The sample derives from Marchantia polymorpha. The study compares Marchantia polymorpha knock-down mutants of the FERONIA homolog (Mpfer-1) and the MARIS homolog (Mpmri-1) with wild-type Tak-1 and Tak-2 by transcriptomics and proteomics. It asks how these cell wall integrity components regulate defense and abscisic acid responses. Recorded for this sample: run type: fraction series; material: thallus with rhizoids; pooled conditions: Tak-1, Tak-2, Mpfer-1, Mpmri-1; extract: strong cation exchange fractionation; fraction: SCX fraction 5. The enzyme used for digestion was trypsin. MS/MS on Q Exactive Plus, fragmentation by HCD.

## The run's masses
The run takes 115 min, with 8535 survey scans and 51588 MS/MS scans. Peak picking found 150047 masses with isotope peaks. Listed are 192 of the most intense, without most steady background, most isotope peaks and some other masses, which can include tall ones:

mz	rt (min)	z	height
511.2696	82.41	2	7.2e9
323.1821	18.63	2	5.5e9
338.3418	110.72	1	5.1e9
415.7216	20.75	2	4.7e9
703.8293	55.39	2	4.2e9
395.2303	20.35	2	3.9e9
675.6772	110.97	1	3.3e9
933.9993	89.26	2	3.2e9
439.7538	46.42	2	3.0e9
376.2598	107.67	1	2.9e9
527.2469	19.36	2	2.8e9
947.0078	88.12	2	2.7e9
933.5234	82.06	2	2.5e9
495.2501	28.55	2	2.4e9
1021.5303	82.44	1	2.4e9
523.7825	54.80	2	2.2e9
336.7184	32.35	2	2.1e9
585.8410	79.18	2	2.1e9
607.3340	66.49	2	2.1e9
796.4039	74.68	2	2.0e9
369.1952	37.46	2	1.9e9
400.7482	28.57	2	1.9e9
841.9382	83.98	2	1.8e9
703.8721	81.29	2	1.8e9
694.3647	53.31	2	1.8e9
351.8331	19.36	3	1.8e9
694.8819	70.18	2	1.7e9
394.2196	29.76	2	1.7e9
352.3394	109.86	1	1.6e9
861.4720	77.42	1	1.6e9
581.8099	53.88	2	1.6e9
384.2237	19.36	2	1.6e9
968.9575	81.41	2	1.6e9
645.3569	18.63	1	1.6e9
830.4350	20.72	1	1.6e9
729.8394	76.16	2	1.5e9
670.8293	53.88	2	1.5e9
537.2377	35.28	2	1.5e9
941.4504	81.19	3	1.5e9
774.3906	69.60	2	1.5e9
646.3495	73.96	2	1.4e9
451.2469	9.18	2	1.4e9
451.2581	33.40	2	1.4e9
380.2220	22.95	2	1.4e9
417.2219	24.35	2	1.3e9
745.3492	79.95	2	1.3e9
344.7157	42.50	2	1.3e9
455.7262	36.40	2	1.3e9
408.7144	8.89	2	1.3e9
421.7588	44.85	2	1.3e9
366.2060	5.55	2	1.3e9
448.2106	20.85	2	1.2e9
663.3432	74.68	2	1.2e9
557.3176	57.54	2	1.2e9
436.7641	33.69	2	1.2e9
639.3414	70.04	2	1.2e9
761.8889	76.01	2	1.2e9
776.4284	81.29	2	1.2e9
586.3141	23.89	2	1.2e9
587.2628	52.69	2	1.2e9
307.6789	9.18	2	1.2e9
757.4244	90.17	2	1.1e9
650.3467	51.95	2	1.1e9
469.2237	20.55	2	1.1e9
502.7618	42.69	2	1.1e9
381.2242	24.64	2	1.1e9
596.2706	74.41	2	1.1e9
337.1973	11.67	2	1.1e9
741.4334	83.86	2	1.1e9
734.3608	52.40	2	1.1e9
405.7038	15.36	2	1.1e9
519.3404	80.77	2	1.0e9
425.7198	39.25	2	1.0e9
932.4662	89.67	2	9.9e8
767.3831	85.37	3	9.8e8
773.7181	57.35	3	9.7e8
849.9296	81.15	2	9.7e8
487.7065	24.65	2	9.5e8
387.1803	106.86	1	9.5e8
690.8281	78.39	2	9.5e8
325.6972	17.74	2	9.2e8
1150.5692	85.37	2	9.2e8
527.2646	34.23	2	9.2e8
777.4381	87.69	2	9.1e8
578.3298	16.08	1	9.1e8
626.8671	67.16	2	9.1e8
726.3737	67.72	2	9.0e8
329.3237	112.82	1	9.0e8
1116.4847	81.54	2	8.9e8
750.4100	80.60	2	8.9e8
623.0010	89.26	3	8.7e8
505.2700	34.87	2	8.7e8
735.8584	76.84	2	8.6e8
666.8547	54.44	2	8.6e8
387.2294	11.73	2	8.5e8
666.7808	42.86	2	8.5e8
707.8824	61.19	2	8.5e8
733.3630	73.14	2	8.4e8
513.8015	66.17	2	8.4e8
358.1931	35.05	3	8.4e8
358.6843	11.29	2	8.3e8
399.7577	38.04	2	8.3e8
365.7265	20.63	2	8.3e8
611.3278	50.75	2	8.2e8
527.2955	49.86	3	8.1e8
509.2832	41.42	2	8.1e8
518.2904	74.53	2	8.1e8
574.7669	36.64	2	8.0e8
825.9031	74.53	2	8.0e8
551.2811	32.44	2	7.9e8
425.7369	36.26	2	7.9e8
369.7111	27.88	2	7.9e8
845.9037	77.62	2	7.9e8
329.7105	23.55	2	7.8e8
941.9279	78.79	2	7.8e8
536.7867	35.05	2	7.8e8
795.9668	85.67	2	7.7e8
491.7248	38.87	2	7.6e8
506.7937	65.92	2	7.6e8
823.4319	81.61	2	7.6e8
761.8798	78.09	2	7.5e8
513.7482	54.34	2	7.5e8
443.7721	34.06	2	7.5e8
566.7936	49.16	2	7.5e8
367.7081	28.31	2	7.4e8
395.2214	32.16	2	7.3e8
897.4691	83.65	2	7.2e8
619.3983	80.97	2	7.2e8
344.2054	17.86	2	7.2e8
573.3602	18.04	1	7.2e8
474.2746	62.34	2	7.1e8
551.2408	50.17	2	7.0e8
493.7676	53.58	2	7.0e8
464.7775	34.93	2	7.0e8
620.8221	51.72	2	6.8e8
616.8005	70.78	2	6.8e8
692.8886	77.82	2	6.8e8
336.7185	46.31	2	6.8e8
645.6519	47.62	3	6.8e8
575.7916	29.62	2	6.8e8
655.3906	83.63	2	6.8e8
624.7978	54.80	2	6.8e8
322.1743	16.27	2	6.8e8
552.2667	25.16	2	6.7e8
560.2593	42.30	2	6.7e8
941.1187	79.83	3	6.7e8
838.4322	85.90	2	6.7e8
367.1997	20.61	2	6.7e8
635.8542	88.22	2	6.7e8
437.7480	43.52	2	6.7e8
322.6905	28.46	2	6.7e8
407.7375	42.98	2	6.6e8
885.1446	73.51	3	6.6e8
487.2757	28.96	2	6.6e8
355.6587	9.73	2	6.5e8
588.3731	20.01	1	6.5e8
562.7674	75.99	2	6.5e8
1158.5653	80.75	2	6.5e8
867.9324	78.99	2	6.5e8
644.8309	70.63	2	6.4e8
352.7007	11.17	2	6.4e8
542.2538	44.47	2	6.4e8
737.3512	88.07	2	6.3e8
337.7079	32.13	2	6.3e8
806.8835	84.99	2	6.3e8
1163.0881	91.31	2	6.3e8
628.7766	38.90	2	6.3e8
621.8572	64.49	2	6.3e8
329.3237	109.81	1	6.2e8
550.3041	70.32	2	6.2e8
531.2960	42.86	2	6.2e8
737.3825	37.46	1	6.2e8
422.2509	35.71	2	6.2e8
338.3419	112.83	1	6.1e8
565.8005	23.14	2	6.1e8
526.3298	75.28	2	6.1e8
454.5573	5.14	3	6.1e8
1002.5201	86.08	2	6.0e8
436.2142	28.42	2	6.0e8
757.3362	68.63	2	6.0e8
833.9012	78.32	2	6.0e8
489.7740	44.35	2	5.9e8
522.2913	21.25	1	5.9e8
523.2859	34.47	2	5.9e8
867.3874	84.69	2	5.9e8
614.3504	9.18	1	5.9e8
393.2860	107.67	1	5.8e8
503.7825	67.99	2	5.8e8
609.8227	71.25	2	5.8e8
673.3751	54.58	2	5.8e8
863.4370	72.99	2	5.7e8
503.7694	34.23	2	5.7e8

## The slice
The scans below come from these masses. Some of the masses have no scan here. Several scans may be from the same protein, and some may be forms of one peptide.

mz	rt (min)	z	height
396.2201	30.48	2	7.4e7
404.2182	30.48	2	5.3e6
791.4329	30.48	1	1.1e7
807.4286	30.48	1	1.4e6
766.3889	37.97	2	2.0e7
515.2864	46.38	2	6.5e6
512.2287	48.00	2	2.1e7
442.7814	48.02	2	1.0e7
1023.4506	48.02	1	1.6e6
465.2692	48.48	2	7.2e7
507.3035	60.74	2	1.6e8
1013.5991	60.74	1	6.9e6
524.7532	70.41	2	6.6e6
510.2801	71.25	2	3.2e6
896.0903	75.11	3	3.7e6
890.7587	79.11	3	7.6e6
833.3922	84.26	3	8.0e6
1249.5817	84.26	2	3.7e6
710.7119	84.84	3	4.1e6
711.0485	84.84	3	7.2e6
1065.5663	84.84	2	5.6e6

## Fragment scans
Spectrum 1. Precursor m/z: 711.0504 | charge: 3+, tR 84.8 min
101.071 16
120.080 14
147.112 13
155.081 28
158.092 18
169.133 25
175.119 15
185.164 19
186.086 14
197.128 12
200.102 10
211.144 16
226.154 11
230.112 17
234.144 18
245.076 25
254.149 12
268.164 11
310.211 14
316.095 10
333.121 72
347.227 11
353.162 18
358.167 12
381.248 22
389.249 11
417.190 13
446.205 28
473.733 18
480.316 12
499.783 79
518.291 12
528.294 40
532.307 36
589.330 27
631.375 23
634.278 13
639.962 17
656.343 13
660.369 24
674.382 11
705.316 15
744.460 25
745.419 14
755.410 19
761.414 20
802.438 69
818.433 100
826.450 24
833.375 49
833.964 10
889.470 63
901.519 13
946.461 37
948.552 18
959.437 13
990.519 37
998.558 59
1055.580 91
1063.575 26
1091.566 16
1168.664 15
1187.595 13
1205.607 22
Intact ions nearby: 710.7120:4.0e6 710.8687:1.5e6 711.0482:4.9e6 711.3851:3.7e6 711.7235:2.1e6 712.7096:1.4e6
Ion assignments: 175.119 y1 +R, 389.249 y3 +LT, 518.291 y4 +E, 589.330 y5 +A, 660.369 y6 +A, 761.414 y7 +T, 818.433 y8 +G, 889.470 y9 +A, 990.519 y10 +T, 1091.566 y11 +T, 1205.607 y12 +N, 186.086 b2 +NA, 333.121 b3 +M(+15.99), 446.205 b4 +L, 656.343 b6 +PL, 755.410 b7 +V, 826.450 b8 +A, 1187.595 y12-18, 833.964 y17-18^2+, 316.095 b3-17, 158.092 a2, 230.112 int. TAG, 310.211 int. PLV, 381.248 int. PLVA, 480.316 int. PLVAV
Rank 1: NAM(+15.99)LPLVAVNTTAGTAAELTR isolated at M+1
P(correct): 99%
Other possibilities: none in contention
Source protein: Alcohol dehydrogenase 4 (Mp_4g17380, A0AAF6BAU6)

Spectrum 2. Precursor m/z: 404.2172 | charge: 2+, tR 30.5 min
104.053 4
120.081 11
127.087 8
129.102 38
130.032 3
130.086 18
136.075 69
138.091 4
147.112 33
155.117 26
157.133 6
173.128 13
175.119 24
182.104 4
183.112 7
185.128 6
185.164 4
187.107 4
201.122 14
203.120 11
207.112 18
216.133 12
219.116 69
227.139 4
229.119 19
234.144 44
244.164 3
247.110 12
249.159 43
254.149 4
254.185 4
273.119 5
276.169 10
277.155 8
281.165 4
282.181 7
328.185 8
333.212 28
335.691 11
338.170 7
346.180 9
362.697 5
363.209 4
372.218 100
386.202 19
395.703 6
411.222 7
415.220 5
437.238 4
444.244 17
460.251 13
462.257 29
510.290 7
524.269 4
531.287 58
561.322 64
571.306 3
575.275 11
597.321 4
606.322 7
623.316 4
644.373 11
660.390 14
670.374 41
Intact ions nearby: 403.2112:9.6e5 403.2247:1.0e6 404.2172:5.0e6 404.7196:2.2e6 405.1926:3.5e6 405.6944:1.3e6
Ion assignments: 147.112 y1 +K, 234.144 y2 +S, 333.212 y3 +V, 462.257 y4 +E, 561.322 y5 +V, 281.165 y5^2+, 660.390 y6 +V, 247.110 b2 +M(+15.99)V, 346.180 b3 +V, 129.102 y1-18, 130.086 y1-17, 216.133 y2-18, 444.244 y4-18, 183.112 b2-64, 282.181 b3-64, 411.222 b4-64, 510.290 b5-64, 597.321 b6-64, 219.116 a2, 372.218 precursor-64^2+, 395.703 precursor-17^2+, 328.185 int. VVE, 415.220 int. VEVS, 104.053 immonium M
Rank 1: M(+15.99)VVEVSK
P(correct): 99%
Other possibilities: none in contention
Source protein: spermidine synthase (Mp_6g18590, A0AAF6BTH3)

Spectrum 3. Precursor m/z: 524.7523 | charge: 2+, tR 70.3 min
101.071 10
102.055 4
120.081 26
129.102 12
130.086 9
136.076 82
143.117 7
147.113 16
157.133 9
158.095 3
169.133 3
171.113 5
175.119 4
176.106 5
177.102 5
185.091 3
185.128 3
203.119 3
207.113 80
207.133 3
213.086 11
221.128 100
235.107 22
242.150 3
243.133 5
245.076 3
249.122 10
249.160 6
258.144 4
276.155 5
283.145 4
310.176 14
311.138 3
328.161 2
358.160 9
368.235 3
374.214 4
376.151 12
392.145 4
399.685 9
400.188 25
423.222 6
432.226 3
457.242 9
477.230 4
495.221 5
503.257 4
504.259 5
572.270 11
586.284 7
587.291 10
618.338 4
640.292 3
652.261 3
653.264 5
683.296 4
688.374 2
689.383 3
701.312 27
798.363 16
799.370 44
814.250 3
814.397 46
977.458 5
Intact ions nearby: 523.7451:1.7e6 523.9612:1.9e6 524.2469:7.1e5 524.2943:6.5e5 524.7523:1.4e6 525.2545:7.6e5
Ion assignments: 147.113 y1 +K, 310.176 y2 +Y, 457.242 y3 +F, 572.270 y4 +D, 701.312 y5 +E, 814.397 y6 +L, 977.458 y7 +Y, 235.107 b2 +AY, 477.230 b4 +LE, 129.102 y1-18, 130.086 y1-17, 683.296 y5-18, 207.113 a2, 243.133 int. LE, 245.076 int. ED, 283.145 int. FY-28, 311.138 int. FY, 358.160 int. LED, 392.145 int. EDF, 102.055 immonium E, 120.081 immonium F, 136.076 immonium Y
Rank 1: AYLEDFYK
P(correct): 99%
Other possibilities: none in contention
Source protein: V-type proton ATPase subunit (AXG93_1762s1020, A0A176WB61)

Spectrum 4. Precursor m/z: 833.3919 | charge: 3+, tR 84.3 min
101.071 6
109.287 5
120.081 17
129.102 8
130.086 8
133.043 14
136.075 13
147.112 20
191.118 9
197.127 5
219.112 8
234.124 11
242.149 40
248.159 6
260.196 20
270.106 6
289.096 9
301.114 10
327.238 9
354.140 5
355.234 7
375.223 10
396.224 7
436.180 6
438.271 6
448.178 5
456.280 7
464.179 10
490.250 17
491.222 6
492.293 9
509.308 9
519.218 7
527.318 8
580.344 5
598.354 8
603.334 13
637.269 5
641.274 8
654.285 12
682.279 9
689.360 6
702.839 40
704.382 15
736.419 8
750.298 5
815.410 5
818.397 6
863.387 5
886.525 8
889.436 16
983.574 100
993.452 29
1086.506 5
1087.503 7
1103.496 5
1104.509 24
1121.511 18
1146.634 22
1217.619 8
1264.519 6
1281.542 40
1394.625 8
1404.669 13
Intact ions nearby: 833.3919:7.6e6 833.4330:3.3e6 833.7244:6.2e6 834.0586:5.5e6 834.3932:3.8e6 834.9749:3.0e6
Ion assignments: 147.112 y1 +K, 260.196 y2 +I, 375.223 y3 +D, 490.250 y4 +D, 603.334 y5 +L, 704.382 y6 +T, 993.452 y8 +C(+57.02)E, 1121.511 y9 +Q, 1281.542 y10 +C(+57.02), 641.274 y10^2+, 1394.625 y11 +L, 242.149 b3 +AGL, 355.234 b4 +L, 456.280 b5 +T, 527.318 b6 +A, 598.354 b7 +A, 1217.619 b12, 129.102 y1-18, 130.086 y1-17, 815.410 y7-18, 1103.496 y9-18, 1264.519 y10-17, 438.271 b5-18, 509.308 b6-18, 580.344 b7-18, 1087.503 b11-17, 101.071 a2, 327.238 a4, 289.096 int. C(+57.02)Q, 464.179 int. ADYN, 133.043 immonium C(cam), 136.075 immonium Y
Rank 1: AGLLTAADYNNLC(+57.02)QC(+57.02)ETLDDIK
P(correct): 99%
Other possibilities: none in contention
Source protein: V-type proton ATPase subunit (AXG93_1762s1020, A0A176WB61)

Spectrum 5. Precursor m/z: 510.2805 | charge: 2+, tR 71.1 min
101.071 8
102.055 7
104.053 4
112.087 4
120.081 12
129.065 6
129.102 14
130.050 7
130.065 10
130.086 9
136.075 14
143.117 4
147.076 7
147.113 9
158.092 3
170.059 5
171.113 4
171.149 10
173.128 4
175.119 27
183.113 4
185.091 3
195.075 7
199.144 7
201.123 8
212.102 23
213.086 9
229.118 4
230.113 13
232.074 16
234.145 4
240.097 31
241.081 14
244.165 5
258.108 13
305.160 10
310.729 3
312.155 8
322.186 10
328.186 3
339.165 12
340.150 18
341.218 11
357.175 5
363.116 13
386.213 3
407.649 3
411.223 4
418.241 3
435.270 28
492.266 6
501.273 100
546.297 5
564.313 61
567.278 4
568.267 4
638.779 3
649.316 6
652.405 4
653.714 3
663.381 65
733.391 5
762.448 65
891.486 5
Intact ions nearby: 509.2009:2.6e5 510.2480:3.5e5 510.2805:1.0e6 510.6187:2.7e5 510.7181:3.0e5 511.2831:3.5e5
Ion assignments: 175.119 y1 +R, 322.186 y2 +F, 435.270 y3 +L, 564.313 y4 +E, 663.381 y5 +V, 762.448 y6 +V, 891.486 y7 +E, 258.108 b2 +QE, 357.175 b3 +V, 158.092 y1-17, 305.160 y2-17, 418.241 y3-17, 546.297 y4-18, 240.097 b2-18, 241.081 b2-17, 339.165 b3-18, 340.150 b3-17, 567.278 b5-18, 101.071 a1, 230.113 a2, 501.273 precursor-18^2+, 171.149 int. VV-28, 199.144 int. VV, 201.123 int. EV-28, 229.118 int. EV, 328.186 int. EVV, 102.055 immonium E, 112.087 immonium R-17, 120.081 immonium F
Rank 1: QEVVELFR
P(correct): 99%
Other possibilities: none in contention
Source protein: Alcohol dehydrogenase 4 (Mp_4g17380, A0AAF6BAU6)

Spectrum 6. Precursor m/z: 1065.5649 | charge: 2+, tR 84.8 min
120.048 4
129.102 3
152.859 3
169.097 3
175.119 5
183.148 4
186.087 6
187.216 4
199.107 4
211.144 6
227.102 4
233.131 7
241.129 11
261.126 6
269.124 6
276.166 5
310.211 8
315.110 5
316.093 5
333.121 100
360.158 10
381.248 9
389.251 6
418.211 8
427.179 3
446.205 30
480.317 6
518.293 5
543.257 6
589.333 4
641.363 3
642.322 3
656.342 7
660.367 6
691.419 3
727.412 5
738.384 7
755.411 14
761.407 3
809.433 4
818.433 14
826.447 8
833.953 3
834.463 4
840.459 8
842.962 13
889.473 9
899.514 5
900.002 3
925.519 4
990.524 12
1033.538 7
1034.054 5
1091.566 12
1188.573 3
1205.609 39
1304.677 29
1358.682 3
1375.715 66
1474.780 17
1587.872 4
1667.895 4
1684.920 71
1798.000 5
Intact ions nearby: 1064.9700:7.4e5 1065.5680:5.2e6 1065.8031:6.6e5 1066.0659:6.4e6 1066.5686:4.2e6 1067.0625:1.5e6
Ion assignments: 175.119 y1 +R, 276.166 y2 +T, 389.251 y3 +L, 518.293 y4 +E, 589.333 y5 +A, 660.367 y6 +A, 761.407 y7 +T, 818.433 y8 +G, 889.473 y9 +A, 990.524 y10 +T, 1091.566 y11 +T, 1205.609 y12 +N, 1304.677 y13 +V, 1375.715 y14 +A, 1474.780 y15 +V, 1587.872 y16 +L, 1684.920 y17 +P, 842.962 y17^2+, 1798.000 y18 +L, 899.514 y18^2+, 186.087 b2 +NA, 333.121 b3 +M(+15.99), 446.205 b4 +L, 543.257 b5 +P, 656.342 b6 +L, 755.411 b7 +V, 826.447 b8 +A, 925.519 b9 +V, 1188.573 y12-17, 1358.682 y14-17, 1667.895 y17-17, 833.953 y17-18^2+, 269.124 b3-64, 315.110 b3-18, 316.093 b3-17, 738.384 b7-17, 418.211 a4, 727.412 a7, 183.148 int. LP-28, 211.144 int. LP, 233.131 int. M(+15.99)L-28, 261.126 int. M(+15.99)L, 310.211 int. PLV, 381.248 int. PLVA, 480.317 int. PLVAV
Rank 1: NAM(+15.99)LPLVAVNTTAGTAAELTR
P(correct): 99%
Other possibilities: none in contention
Source protein: Alcohol dehydrogenase 4 (Mp_4g17380, A0AAF6BAU6)

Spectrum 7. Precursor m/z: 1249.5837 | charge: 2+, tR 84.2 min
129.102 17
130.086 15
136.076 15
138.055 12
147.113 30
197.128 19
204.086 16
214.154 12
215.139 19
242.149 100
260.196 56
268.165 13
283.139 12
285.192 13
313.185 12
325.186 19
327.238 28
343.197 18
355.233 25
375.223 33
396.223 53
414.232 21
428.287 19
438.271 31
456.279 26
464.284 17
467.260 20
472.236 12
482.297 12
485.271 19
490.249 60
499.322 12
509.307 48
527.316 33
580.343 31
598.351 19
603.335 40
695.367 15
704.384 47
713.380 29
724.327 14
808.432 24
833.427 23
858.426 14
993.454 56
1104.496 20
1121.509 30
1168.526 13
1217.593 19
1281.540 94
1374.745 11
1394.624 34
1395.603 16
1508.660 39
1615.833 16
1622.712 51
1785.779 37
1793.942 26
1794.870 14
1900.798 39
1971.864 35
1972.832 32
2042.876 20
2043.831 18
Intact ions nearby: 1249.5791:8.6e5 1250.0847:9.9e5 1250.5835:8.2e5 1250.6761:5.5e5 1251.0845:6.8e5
Same neutral mass as scan 4, at another charge and at about the same time. Recurring here: that scan's y3, y4, y5, y6, y8, y9, y10 and y11.
Ion assignments: 147.113 y1 +K, 260.196 y2 +I, 375.223 y3 +D, 490.249 y4 +D, 603.335 y5 +L, 704.384 y6 +T, 833.427 y7 +E, 993.454 y8 +C(+57.02), 1121.509 y9 +Q, 1281.540 y10 +C(+57.02), 1394.624 y11 +L, 1508.660 y12 +N, 1622.712 y13 +N, 1785.779 y14 +Y, 1900.798 y15 +D, 2042.876 y17 +AA, 242.149 b3 +AGL, 355.233 b4 +L, 456.279 b5 +T, 527.316 b6 +A, 598.351 b7 +A, 713.380 b8 +D, 129.102 y1-18, 130.086 y1-17, 472.236 y4-18, 1104.496 y9-17, 438.271 b5-18, 509.307 b6-18, 580.343 b7-18, 695.367 b8-18, 858.426 b9-18, 214.154 a3, 327.238 a4, 428.287 a5, 499.322 a6, 197.128 int. LT-18, 215.139 int. LT, 136.076 immonium Y
Rank 1: AGLLTAADYNNLC(+57.02)QC(+57.02)ETLDDIK
P(correct): 99%
Other possibilities: none in contention
Source protein: V-type proton ATPase subunit (AXG93_1762s1020, A0A176WB61)

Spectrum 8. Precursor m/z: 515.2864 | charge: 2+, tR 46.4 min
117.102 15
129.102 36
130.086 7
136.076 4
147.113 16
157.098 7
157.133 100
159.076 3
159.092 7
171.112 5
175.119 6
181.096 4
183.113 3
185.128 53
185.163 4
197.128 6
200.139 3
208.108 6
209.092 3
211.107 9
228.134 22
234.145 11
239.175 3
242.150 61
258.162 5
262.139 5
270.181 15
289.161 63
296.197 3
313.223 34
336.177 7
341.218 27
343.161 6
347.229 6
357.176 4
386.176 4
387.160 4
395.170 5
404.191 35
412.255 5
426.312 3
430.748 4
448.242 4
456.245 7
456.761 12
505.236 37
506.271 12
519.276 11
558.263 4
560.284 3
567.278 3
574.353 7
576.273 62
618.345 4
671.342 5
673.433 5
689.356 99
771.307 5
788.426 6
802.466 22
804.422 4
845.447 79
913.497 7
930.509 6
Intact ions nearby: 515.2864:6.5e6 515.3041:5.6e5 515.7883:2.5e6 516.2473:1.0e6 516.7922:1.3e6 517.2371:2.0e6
Ion assignments: 175.119 y1 +R, 289.161 y3 +GG, 404.191 y4 +N(+0.98), 505.236 y5 +T, 576.273 y6 +A, 689.356 y7 +L, 788.426 y8 +V, 845.447 y9 +G, 185.128 b2 +AI, 242.150 b3 +G, 341.218 b4 +V, 386.176 y4-18, 387.160 y4-17, 558.263 y6-18, 671.342 y7-18, 336.177 y7-18^2+, 157.133 a2, 313.223 a4, 129.102 int. GV-28, 157.098 int. GV, 171.112 int. IG, 270.181 int. IGV
Rank 1: AIGVLATN(+0.98)GGR
P(correct): 99%
Other possibilities: none in contention
Source protein: Alcohol dehydrogenase 4 (Mp_4g17380, A0AAF6BAU6)

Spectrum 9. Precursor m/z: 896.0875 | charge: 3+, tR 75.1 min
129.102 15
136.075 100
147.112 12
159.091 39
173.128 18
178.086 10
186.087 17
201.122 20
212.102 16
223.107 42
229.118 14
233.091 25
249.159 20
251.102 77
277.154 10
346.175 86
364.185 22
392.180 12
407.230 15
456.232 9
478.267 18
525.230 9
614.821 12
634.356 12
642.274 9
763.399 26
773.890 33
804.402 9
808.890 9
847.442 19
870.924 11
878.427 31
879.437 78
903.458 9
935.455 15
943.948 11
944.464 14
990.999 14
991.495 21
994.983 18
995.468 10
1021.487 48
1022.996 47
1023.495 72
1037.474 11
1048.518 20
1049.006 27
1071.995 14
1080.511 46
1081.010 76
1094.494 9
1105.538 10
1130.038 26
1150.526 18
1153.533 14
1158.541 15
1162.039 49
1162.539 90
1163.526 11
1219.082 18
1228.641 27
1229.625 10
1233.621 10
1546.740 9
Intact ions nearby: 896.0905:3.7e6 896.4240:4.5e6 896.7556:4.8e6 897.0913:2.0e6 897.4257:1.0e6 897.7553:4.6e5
Ion assignments: 147.112 y1 +K, 407.230 y3 +M(+15.99)L, 478.267 y4 +A, 634.356 y6 +GV, 763.399 y7 +E, 878.427 y8 +D, 773.890 y14^2+, 879.437 y16^2+ +PN, 943.948 y17^2+ +E, 1022.996 y19^2+ +GT, 1080.511 y20^2+ +D, 1162.039 y21^2+ +Y, 251.102 b2 +YS, 364.185 b3 +I, 642.274 b5 +YD, 129.102 y1-18, 847.442 y16-64^2+, 870.924 y16-17^2+, 990.999 y19-64^2+, 1071.995 y20-17^2+, 1130.038 y21-64^2+, 1153.533 y21-17^2+, 233.091 b2-18, 346.175 b3-18, 223.107 a2, 173.128 int. SI-28, 201.122 int. SI, 212.102 int. PN, 249.159 int. IY-28, 277.154 int. IY, 392.180 int. IYD, 525.230 int. PNPTD, 136.075 immonium Y, 991.495 y19-64^2+ isotope, 1023.495 y19^2+ isotope, 1081.010 y20^2+ isotope, 1162.539 y21^2+ isotope
Rank 1: YSIYDGTEPNPTDKQVDEGVAM(+15.99)LK
P(correct): 99%
Other possibilities: none in contention
Source protein: Alcohol dehydrogenase 4 (Mp_4g17380, A0AAF6BAU6)

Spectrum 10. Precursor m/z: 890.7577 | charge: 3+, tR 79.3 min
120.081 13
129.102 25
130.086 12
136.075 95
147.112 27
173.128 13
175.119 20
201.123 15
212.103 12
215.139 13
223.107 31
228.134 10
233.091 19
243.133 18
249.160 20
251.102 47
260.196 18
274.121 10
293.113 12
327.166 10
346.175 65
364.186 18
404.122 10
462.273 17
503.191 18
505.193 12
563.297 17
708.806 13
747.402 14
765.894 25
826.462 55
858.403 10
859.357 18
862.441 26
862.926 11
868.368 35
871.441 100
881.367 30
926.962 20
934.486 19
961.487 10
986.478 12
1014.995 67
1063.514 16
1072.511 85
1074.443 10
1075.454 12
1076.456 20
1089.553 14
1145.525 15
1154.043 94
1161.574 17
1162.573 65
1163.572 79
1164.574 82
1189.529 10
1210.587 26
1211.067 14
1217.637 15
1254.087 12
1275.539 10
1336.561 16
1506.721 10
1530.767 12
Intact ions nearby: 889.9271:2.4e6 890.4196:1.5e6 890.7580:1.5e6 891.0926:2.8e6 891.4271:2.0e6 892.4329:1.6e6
Compared with scan 9, this peptide measures about 15.99 Da lighter. Recurring here: that scan's b2, b3 and y1. Moved by the same mass, divided by the ion's charge: that scan's y4 to 462.273, y7 to 747.402, y8 to 862.441, y14^2+ to 765.894, y16^2+ to 871.441.
Ion assignments: 147.112 y1 +K, 260.196 y2 +L, 462.273 y4 +AM, 747.402 y7 +EGV, 862.441 y8 +D, 961.487 y9 +V, 1089.553 y10 +Q, 1217.637 y11 +K, 1530.767 y14 +PTD, 765.894 y14^2+, 871.441 y16^2+ +PN, 986.478 y18^2+ +TE, 1014.995 y19^2+ +G, 1072.511 y20^2+ +D, 1154.043 y21^2+ +Y, 1210.587 y22^2+ +I, 1254.087 y23^2+ +S, 251.102 b2 +YS, 364.186 b3 +I, 129.102 y1-18, 130.086 y1-17, 862.926 y16-17^2+, 926.962 y17-18^2+, 1063.514 y20-18^2+, 1145.525 y21-17^2+, 233.091 b2-18, 346.175 b3-18, 223.107 a2, 173.128 int. SI-28, 201.123 int. SI, 212.103 int. PN, 228.134 int. QV, 136.075 immonium Y
Rank 1: YSIYDGTEPNPTDKQVDEGVAMLK
P(correct): 99%
Other possibilities: none in contention
Source protein: Alcohol dehydrogenase 4 (Mp_4g17380, A0AAF6BAU6)

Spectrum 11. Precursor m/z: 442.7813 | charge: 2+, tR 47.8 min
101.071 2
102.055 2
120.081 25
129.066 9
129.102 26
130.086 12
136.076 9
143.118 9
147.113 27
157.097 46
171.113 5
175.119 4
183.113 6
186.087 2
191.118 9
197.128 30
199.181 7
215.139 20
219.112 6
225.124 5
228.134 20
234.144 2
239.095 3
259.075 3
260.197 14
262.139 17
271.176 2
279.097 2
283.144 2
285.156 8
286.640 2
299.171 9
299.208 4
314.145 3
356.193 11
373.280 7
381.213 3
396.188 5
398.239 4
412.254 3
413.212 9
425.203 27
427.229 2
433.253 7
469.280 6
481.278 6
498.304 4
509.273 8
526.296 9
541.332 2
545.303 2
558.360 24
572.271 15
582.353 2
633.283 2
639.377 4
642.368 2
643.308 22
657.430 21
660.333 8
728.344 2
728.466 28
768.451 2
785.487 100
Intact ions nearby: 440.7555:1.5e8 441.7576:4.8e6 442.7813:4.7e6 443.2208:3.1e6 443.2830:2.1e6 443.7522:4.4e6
Ion assignments: 147.113 y1 +K, 260.197 y2 +I, 373.280 y3 +I, 558.360 y5 +NA, 657.430 y6 +V, 728.466 y7 +A, 785.487 y8 +G, 157.097 b2 +VG, 228.134 b3 +A, 130.086 y1-17, 541.332 y5-17, 129.102 a2, 101.071 int. GA-28, 129.066 int. GA, 143.118 int. AV-28, 171.113 int. AV, 186.087 int. NA, 285.156 int. AVN, 299.171 int. NAI, 356.193 int. AVNA, 398.239 int. VNAI, 412.254 int. NAII
Rank 1: VGAVNAIIK
P(correct): 99%
Other possibilities: none in contention
Source protein: Alcohol dehydrogenase 4 (Mp_4g17380, A0AAF6BAU6)

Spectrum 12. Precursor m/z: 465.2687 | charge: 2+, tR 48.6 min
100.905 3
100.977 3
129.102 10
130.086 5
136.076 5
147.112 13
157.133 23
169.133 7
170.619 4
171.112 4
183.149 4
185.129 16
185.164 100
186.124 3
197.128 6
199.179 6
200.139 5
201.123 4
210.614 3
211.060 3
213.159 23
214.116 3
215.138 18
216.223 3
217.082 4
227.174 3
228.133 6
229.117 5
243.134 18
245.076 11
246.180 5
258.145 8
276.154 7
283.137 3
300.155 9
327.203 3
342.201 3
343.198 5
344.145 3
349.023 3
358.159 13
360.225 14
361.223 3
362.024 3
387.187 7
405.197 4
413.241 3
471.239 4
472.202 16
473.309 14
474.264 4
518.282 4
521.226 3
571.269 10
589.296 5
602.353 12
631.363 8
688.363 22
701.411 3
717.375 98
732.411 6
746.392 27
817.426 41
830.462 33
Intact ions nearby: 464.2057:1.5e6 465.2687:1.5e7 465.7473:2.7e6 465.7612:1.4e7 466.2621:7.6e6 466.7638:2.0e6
Ion assignments: 147.112 y1 +K, 246.180 y2 +V, 360.225 y3 +N, 473.309 y4 +I, 602.353 y5 +E, 717.375 y6 +D, 830.462 y7 +L, 213.159 b2 +VL, 129.102 y1-18, 130.086 y1-17, 343.198 y3-17, 185.164 a2, 186.124 int. NV-28, 200.139 int. IN-28, 201.123 int. LD-28, 214.116 int. NV, 215.138 int. EI-28, 217.082 int. DE-28, 228.133 int. IN, 229.117 int. LD, 243.134 int. EI, 245.076 int. DE, 327.203 int. INV, 358.159 int. LDE, 472.202 int. DEIN
Rank 1: VLDEINVK
P(correct): 99%
Other possibilities: none in contention
Source protein: Alcohol dehydrogenase 4 (Mp_4g17380, A0AAF6BAU6)
Apparently also in the isolation window: IADLIEEK [z=2] - 185.129 b2, 276.154 y2, 300.155 b3, 405.197 y3, 413.241 b4, 518.282 y4, 631.363 y5, 746.392 y6, 817.426 y7

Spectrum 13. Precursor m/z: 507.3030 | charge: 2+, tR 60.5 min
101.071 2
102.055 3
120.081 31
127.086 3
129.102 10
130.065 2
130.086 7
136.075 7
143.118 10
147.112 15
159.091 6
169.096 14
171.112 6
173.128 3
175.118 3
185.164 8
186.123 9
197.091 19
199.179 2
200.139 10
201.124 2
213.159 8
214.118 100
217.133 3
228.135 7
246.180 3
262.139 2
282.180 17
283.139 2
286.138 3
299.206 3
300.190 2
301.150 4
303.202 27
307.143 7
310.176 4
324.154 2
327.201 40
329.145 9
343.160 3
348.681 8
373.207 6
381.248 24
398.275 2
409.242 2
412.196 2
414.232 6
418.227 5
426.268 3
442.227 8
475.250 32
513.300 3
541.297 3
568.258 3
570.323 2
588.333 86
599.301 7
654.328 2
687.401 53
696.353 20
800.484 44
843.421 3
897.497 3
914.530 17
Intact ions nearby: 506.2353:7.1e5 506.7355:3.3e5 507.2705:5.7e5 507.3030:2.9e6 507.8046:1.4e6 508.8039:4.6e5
Ion assignments: 147.112 y1 +K, 246.180 y2 +V, 303.202 y3 +G, 418.227 y4 +D, 475.250 y5 +G, 588.333 y6 +I, 687.401 y7 +V, 800.484 y8 +L, 914.530 y9 +N, 214.118 b2 +VN, 327.201 b3 +L, 426.268 b4 +V, 129.102 y1-18, 130.086 y1-17, 570.323 y6-18, 897.497 y9-17, 197.091 b2-17, 310.176 b3-17, 409.242 b4-17, 186.123 a2, 299.206 a3, 398.275 a4, 143.118 int. IG-28, 171.112 int. IG, 185.164 int. LV-28, 200.139 int. NL-28, 213.159 int. LV, 228.135 int. NL, 286.138 int. IGD, 329.145 int. GDGV, 343.160 int. IGDG
Rank 1: VNLVIGDGVK
P(correct): 99%
Other possibilities: none in contention
Source protein: spermidine synthase (Mp_6g18590, A0AAF6BTH3)

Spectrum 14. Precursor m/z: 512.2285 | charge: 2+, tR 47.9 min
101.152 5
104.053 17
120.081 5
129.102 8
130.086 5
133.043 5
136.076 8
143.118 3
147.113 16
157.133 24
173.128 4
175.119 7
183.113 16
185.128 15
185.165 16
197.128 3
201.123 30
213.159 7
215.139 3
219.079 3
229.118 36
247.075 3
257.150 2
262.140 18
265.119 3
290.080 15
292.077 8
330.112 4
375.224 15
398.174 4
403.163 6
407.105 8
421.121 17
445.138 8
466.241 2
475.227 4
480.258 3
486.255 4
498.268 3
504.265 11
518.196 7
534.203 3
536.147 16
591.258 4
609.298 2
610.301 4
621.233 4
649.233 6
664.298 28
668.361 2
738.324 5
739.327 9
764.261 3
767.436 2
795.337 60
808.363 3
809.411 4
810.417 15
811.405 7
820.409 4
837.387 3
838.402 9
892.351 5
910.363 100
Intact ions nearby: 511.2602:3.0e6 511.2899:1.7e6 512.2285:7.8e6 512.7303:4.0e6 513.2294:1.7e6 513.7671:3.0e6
Ion assignments: 147.113 y1 +K, 262.140 y2 +D, 375.224 y3 +I, 504.265 y4 +E, 664.298 y5 +C(+57.02), 795.337 y6 +M, 398.174 y6^2+, 910.363 y7 +D, 229.118 b2 +ID, 649.233 b5 +MC(+57.02)E, 129.102 y1-18, 130.086 y1-17, 486.255 y4-18, 892.351 y7-18, 201.123 a2, 621.233 a5, 219.079 int. DM-28, 247.075 int. DM, 290.080 int. C(+57.02)E, 292.077 int. MC(+57.02), 403.163 int. C(+57.02)EI, 407.105 int. DMC(+57.02), 421.121 int. MC(+57.02)E, 534.203 int. MC(+57.02)EI, 536.147 int. DMC(+57.02)E, 104.053 immonium M, 133.043 immonium C(cam)
Rank 1: IDMC(+57.02)EIDK
P(correct): 99%
Other possibilities: none in contention
Source protein: spermidine synthase (Mp_6g18590, A0AAF6BTH3)

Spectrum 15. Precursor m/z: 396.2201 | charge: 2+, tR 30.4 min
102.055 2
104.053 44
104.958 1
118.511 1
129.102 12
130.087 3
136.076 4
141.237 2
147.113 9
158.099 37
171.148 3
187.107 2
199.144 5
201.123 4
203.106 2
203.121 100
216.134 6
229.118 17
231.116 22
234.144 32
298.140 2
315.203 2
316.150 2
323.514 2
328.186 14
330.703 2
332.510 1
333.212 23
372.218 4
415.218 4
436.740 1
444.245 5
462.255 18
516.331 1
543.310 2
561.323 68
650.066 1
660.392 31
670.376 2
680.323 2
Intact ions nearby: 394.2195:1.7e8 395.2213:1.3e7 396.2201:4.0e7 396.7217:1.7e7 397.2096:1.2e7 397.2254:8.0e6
Relative to scan 2, this peptide measures about 15.99 Da lighter. Shared peaks include that scan's y1, y2, y3, y4, y5 and y6. Shifted by that mass: scan 2's b2 to 231.116.
Ion assignments: 147.113 y1 +K, 234.144 y2 +S, 333.212 y3 +V, 462.255 y4 +E, 561.323 y5 +V, 660.392 y6 +V, 330.703 y6^2+, 231.116 b2 +MV, 129.102 y1-18, 130.087 y1-17, 216.134 y2-18, 315.203 y3-18, 444.245 y4-18, 543.310 y5-18, 203.121 a2, 171.148 int. VV-28, 187.107 int. VS, 199.144 int. VV, 201.123 int. VE-28, 229.118 int. VE, 298.140 int. EVS-18, 316.150 int. EVS, 328.186 int. VVE, 415.218 int. VEVS, 102.055 immonium E, 104.053 immonium M
Rank 1: MVVEVSK
P(correct): 99%
Other possibilities: none in contention
Source protein: spermidine synthase (Mp_6g18590, A0AAF6BTH3)

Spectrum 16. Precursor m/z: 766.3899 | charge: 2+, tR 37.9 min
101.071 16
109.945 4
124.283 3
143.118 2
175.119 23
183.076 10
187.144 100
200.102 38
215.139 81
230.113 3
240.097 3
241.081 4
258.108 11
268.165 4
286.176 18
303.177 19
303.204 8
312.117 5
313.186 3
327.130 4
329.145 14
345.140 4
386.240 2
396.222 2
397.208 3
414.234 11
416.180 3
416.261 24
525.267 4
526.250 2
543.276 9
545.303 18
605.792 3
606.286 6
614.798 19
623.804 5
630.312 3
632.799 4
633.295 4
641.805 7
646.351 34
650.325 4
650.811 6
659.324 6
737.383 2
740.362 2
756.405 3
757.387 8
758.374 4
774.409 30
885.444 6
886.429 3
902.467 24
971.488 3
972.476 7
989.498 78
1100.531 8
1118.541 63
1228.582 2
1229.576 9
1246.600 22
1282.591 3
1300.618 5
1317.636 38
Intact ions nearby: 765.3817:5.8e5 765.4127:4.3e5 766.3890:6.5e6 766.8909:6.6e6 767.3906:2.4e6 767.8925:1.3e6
Ion assignments: 175.119 y1 +R, 303.177 y2 +Q, 416.261 y3 +L, 545.303 y4 +E, 646.351 y5 +T, 774.409 y6 +Q, 902.467 y7 +Q, 989.498 y8 +S, 1118.541 y9 +E, 1246.600 y10 +Q, 623.804 y10^2+, 1317.636 y11 +A, 659.324 y11^2+, 215.139 b2 +TL, 286.176 b3 +A, 414.234 b4 +Q, 543.276 b5 +E, 630.312 b6 +S, 758.374 b7 +Q, 886.429 b8 +Q, 756.405 y6-18, 885.444 y7-17, 971.488 y8-18, 972.476 y8-17, 1100.531 y9-18, 1228.582 y10-18, 1229.576 y10-17, 614.798 y10-18^2+, 1300.618 y11-17, 650.811 y11-17^2+, 268.165 b3-18, 396.222 b4-18, 397.208 b4-17, 525.267 b5-18, 526.250 b5-17, 740.362 b7-18, 187.144 a2, 386.240 a4, 757.387 precursor-18^2+, 200.102 int. AQ, 230.113 int. QT, 240.097 int. QE-18, 258.108 int. QE, 313.186 int. LAQ, 327.130 int. QES-18, 329.145 int. AQE, 345.140 int. QES, 416.180 int. AQES, 101.071 immonium Q
Rank 1: TLAQESQQTELQR
P(correct): 99%
Other possibilities: none in contention
Source protein: Alcohol dehydrogenase 4 (Mp_4g17380, A0AAF6BAU6)

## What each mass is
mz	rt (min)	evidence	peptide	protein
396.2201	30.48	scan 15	MVVEVSK	spermidine synthase (A0AAF6BTH3)
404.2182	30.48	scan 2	M(+15.99)VVEVSK	spermidine synthase (A0AAF6BTH3)
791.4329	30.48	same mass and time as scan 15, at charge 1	MVVEVSK	spermidine synthase (A0AAF6BTH3)
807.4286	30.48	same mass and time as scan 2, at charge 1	M(+15.99)VVEVSK	spermidine synthase (A0AAF6BTH3)
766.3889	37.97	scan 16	TLAQESQQTELQR	Alcohol dehydrogenase 4 (A0AAF6BAU6)
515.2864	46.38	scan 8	AIGVLATN(+0.98)GGR	Alcohol dehydrogenase 4 (A0AAF6BAU6)
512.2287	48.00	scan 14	IDMC(+57.02)EIDK	spermidine synthase (A0AAF6BTH3)
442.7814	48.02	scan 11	VGAVNAIIK	Alcohol dehydrogenase 4 (A0AAF6BAU6)
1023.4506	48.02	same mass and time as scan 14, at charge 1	IDMC(+57.02)EIDK	spermidine synthase (A0AAF6BTH3)
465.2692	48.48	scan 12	VLDEINVK	Alcohol dehydrogenase 4 (A0AAF6BAU6)
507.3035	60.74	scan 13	VNLVIGDGVK	spermidine synthase (A0AAF6BTH3)
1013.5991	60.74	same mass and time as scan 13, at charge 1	VNLVIGDGVK	spermidine synthase (A0AAF6BTH3)
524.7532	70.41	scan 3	AYLEDFYK	V-type proton ATPase subunit (A0A176WB61)
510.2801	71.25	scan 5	QEVVELFR	Alcohol dehydrogenase 4 (A0AAF6BAU6)
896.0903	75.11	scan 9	YSIYDGTEPNPTDKQVDEGVAM(+15.99)LK	Alcohol dehydrogenase 4 (A0AAF6BAU6)
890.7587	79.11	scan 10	YSIYDGTEPNPTDKQVDEGVAMLK	Alcohol dehydrogenase 4 (A0AAF6BAU6)
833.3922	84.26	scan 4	AGLLTAADYNNLC(+57.02)QC(+57.02)ETLDDIK	V-type proton ATPase subunit (A0A176WB61)
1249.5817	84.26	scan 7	AGLLTAADYNNLC(+57.02)QC(+57.02)ETLDDIK	V-type proton ATPase subunit (A0A176WB61)
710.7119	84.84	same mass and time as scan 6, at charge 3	NAM(+15.99)LPLVAVNTTAGTAAELTR	Alcohol dehydrogenase 4 (A0AAF6BAU6)
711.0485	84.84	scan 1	NAM(+15.99)LPLVAVNTTAGTAAELTR isolated at M+1	Alcohol dehydrogenase 4 (A0AAF6BAU6)
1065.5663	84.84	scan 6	NAM(+15.99)LPLVAVNTTAGTAAELTR	Alcohol dehydrogenase 4 (A0AAF6BAU6)

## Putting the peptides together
- Scans 1, 5, 6, 8, 9, 10, 11, 12 and 16: 7 peptides of Alcohol dehydrogenase 4 (Mp_4g17380, A0AAF6BAU6). These scans cover residues 69-81, 156-196, 217-227, 239-259 and 484-491 of its 496 residues.
- Scans 2, 13, 14 and 15: 3 peptides of spermidine synthase (Mp_6g18590, A0AAF6BTH3). These scans cover residues 193-207 and 222-231 of its 385 residues.
- Scans 3, 4 and 7: 2 peptides of V-type proton ATPase subunit (AXG93_1762s1020, A0A176WB61). These scans cover residues 25-46 and 188-195 of its 351 residues.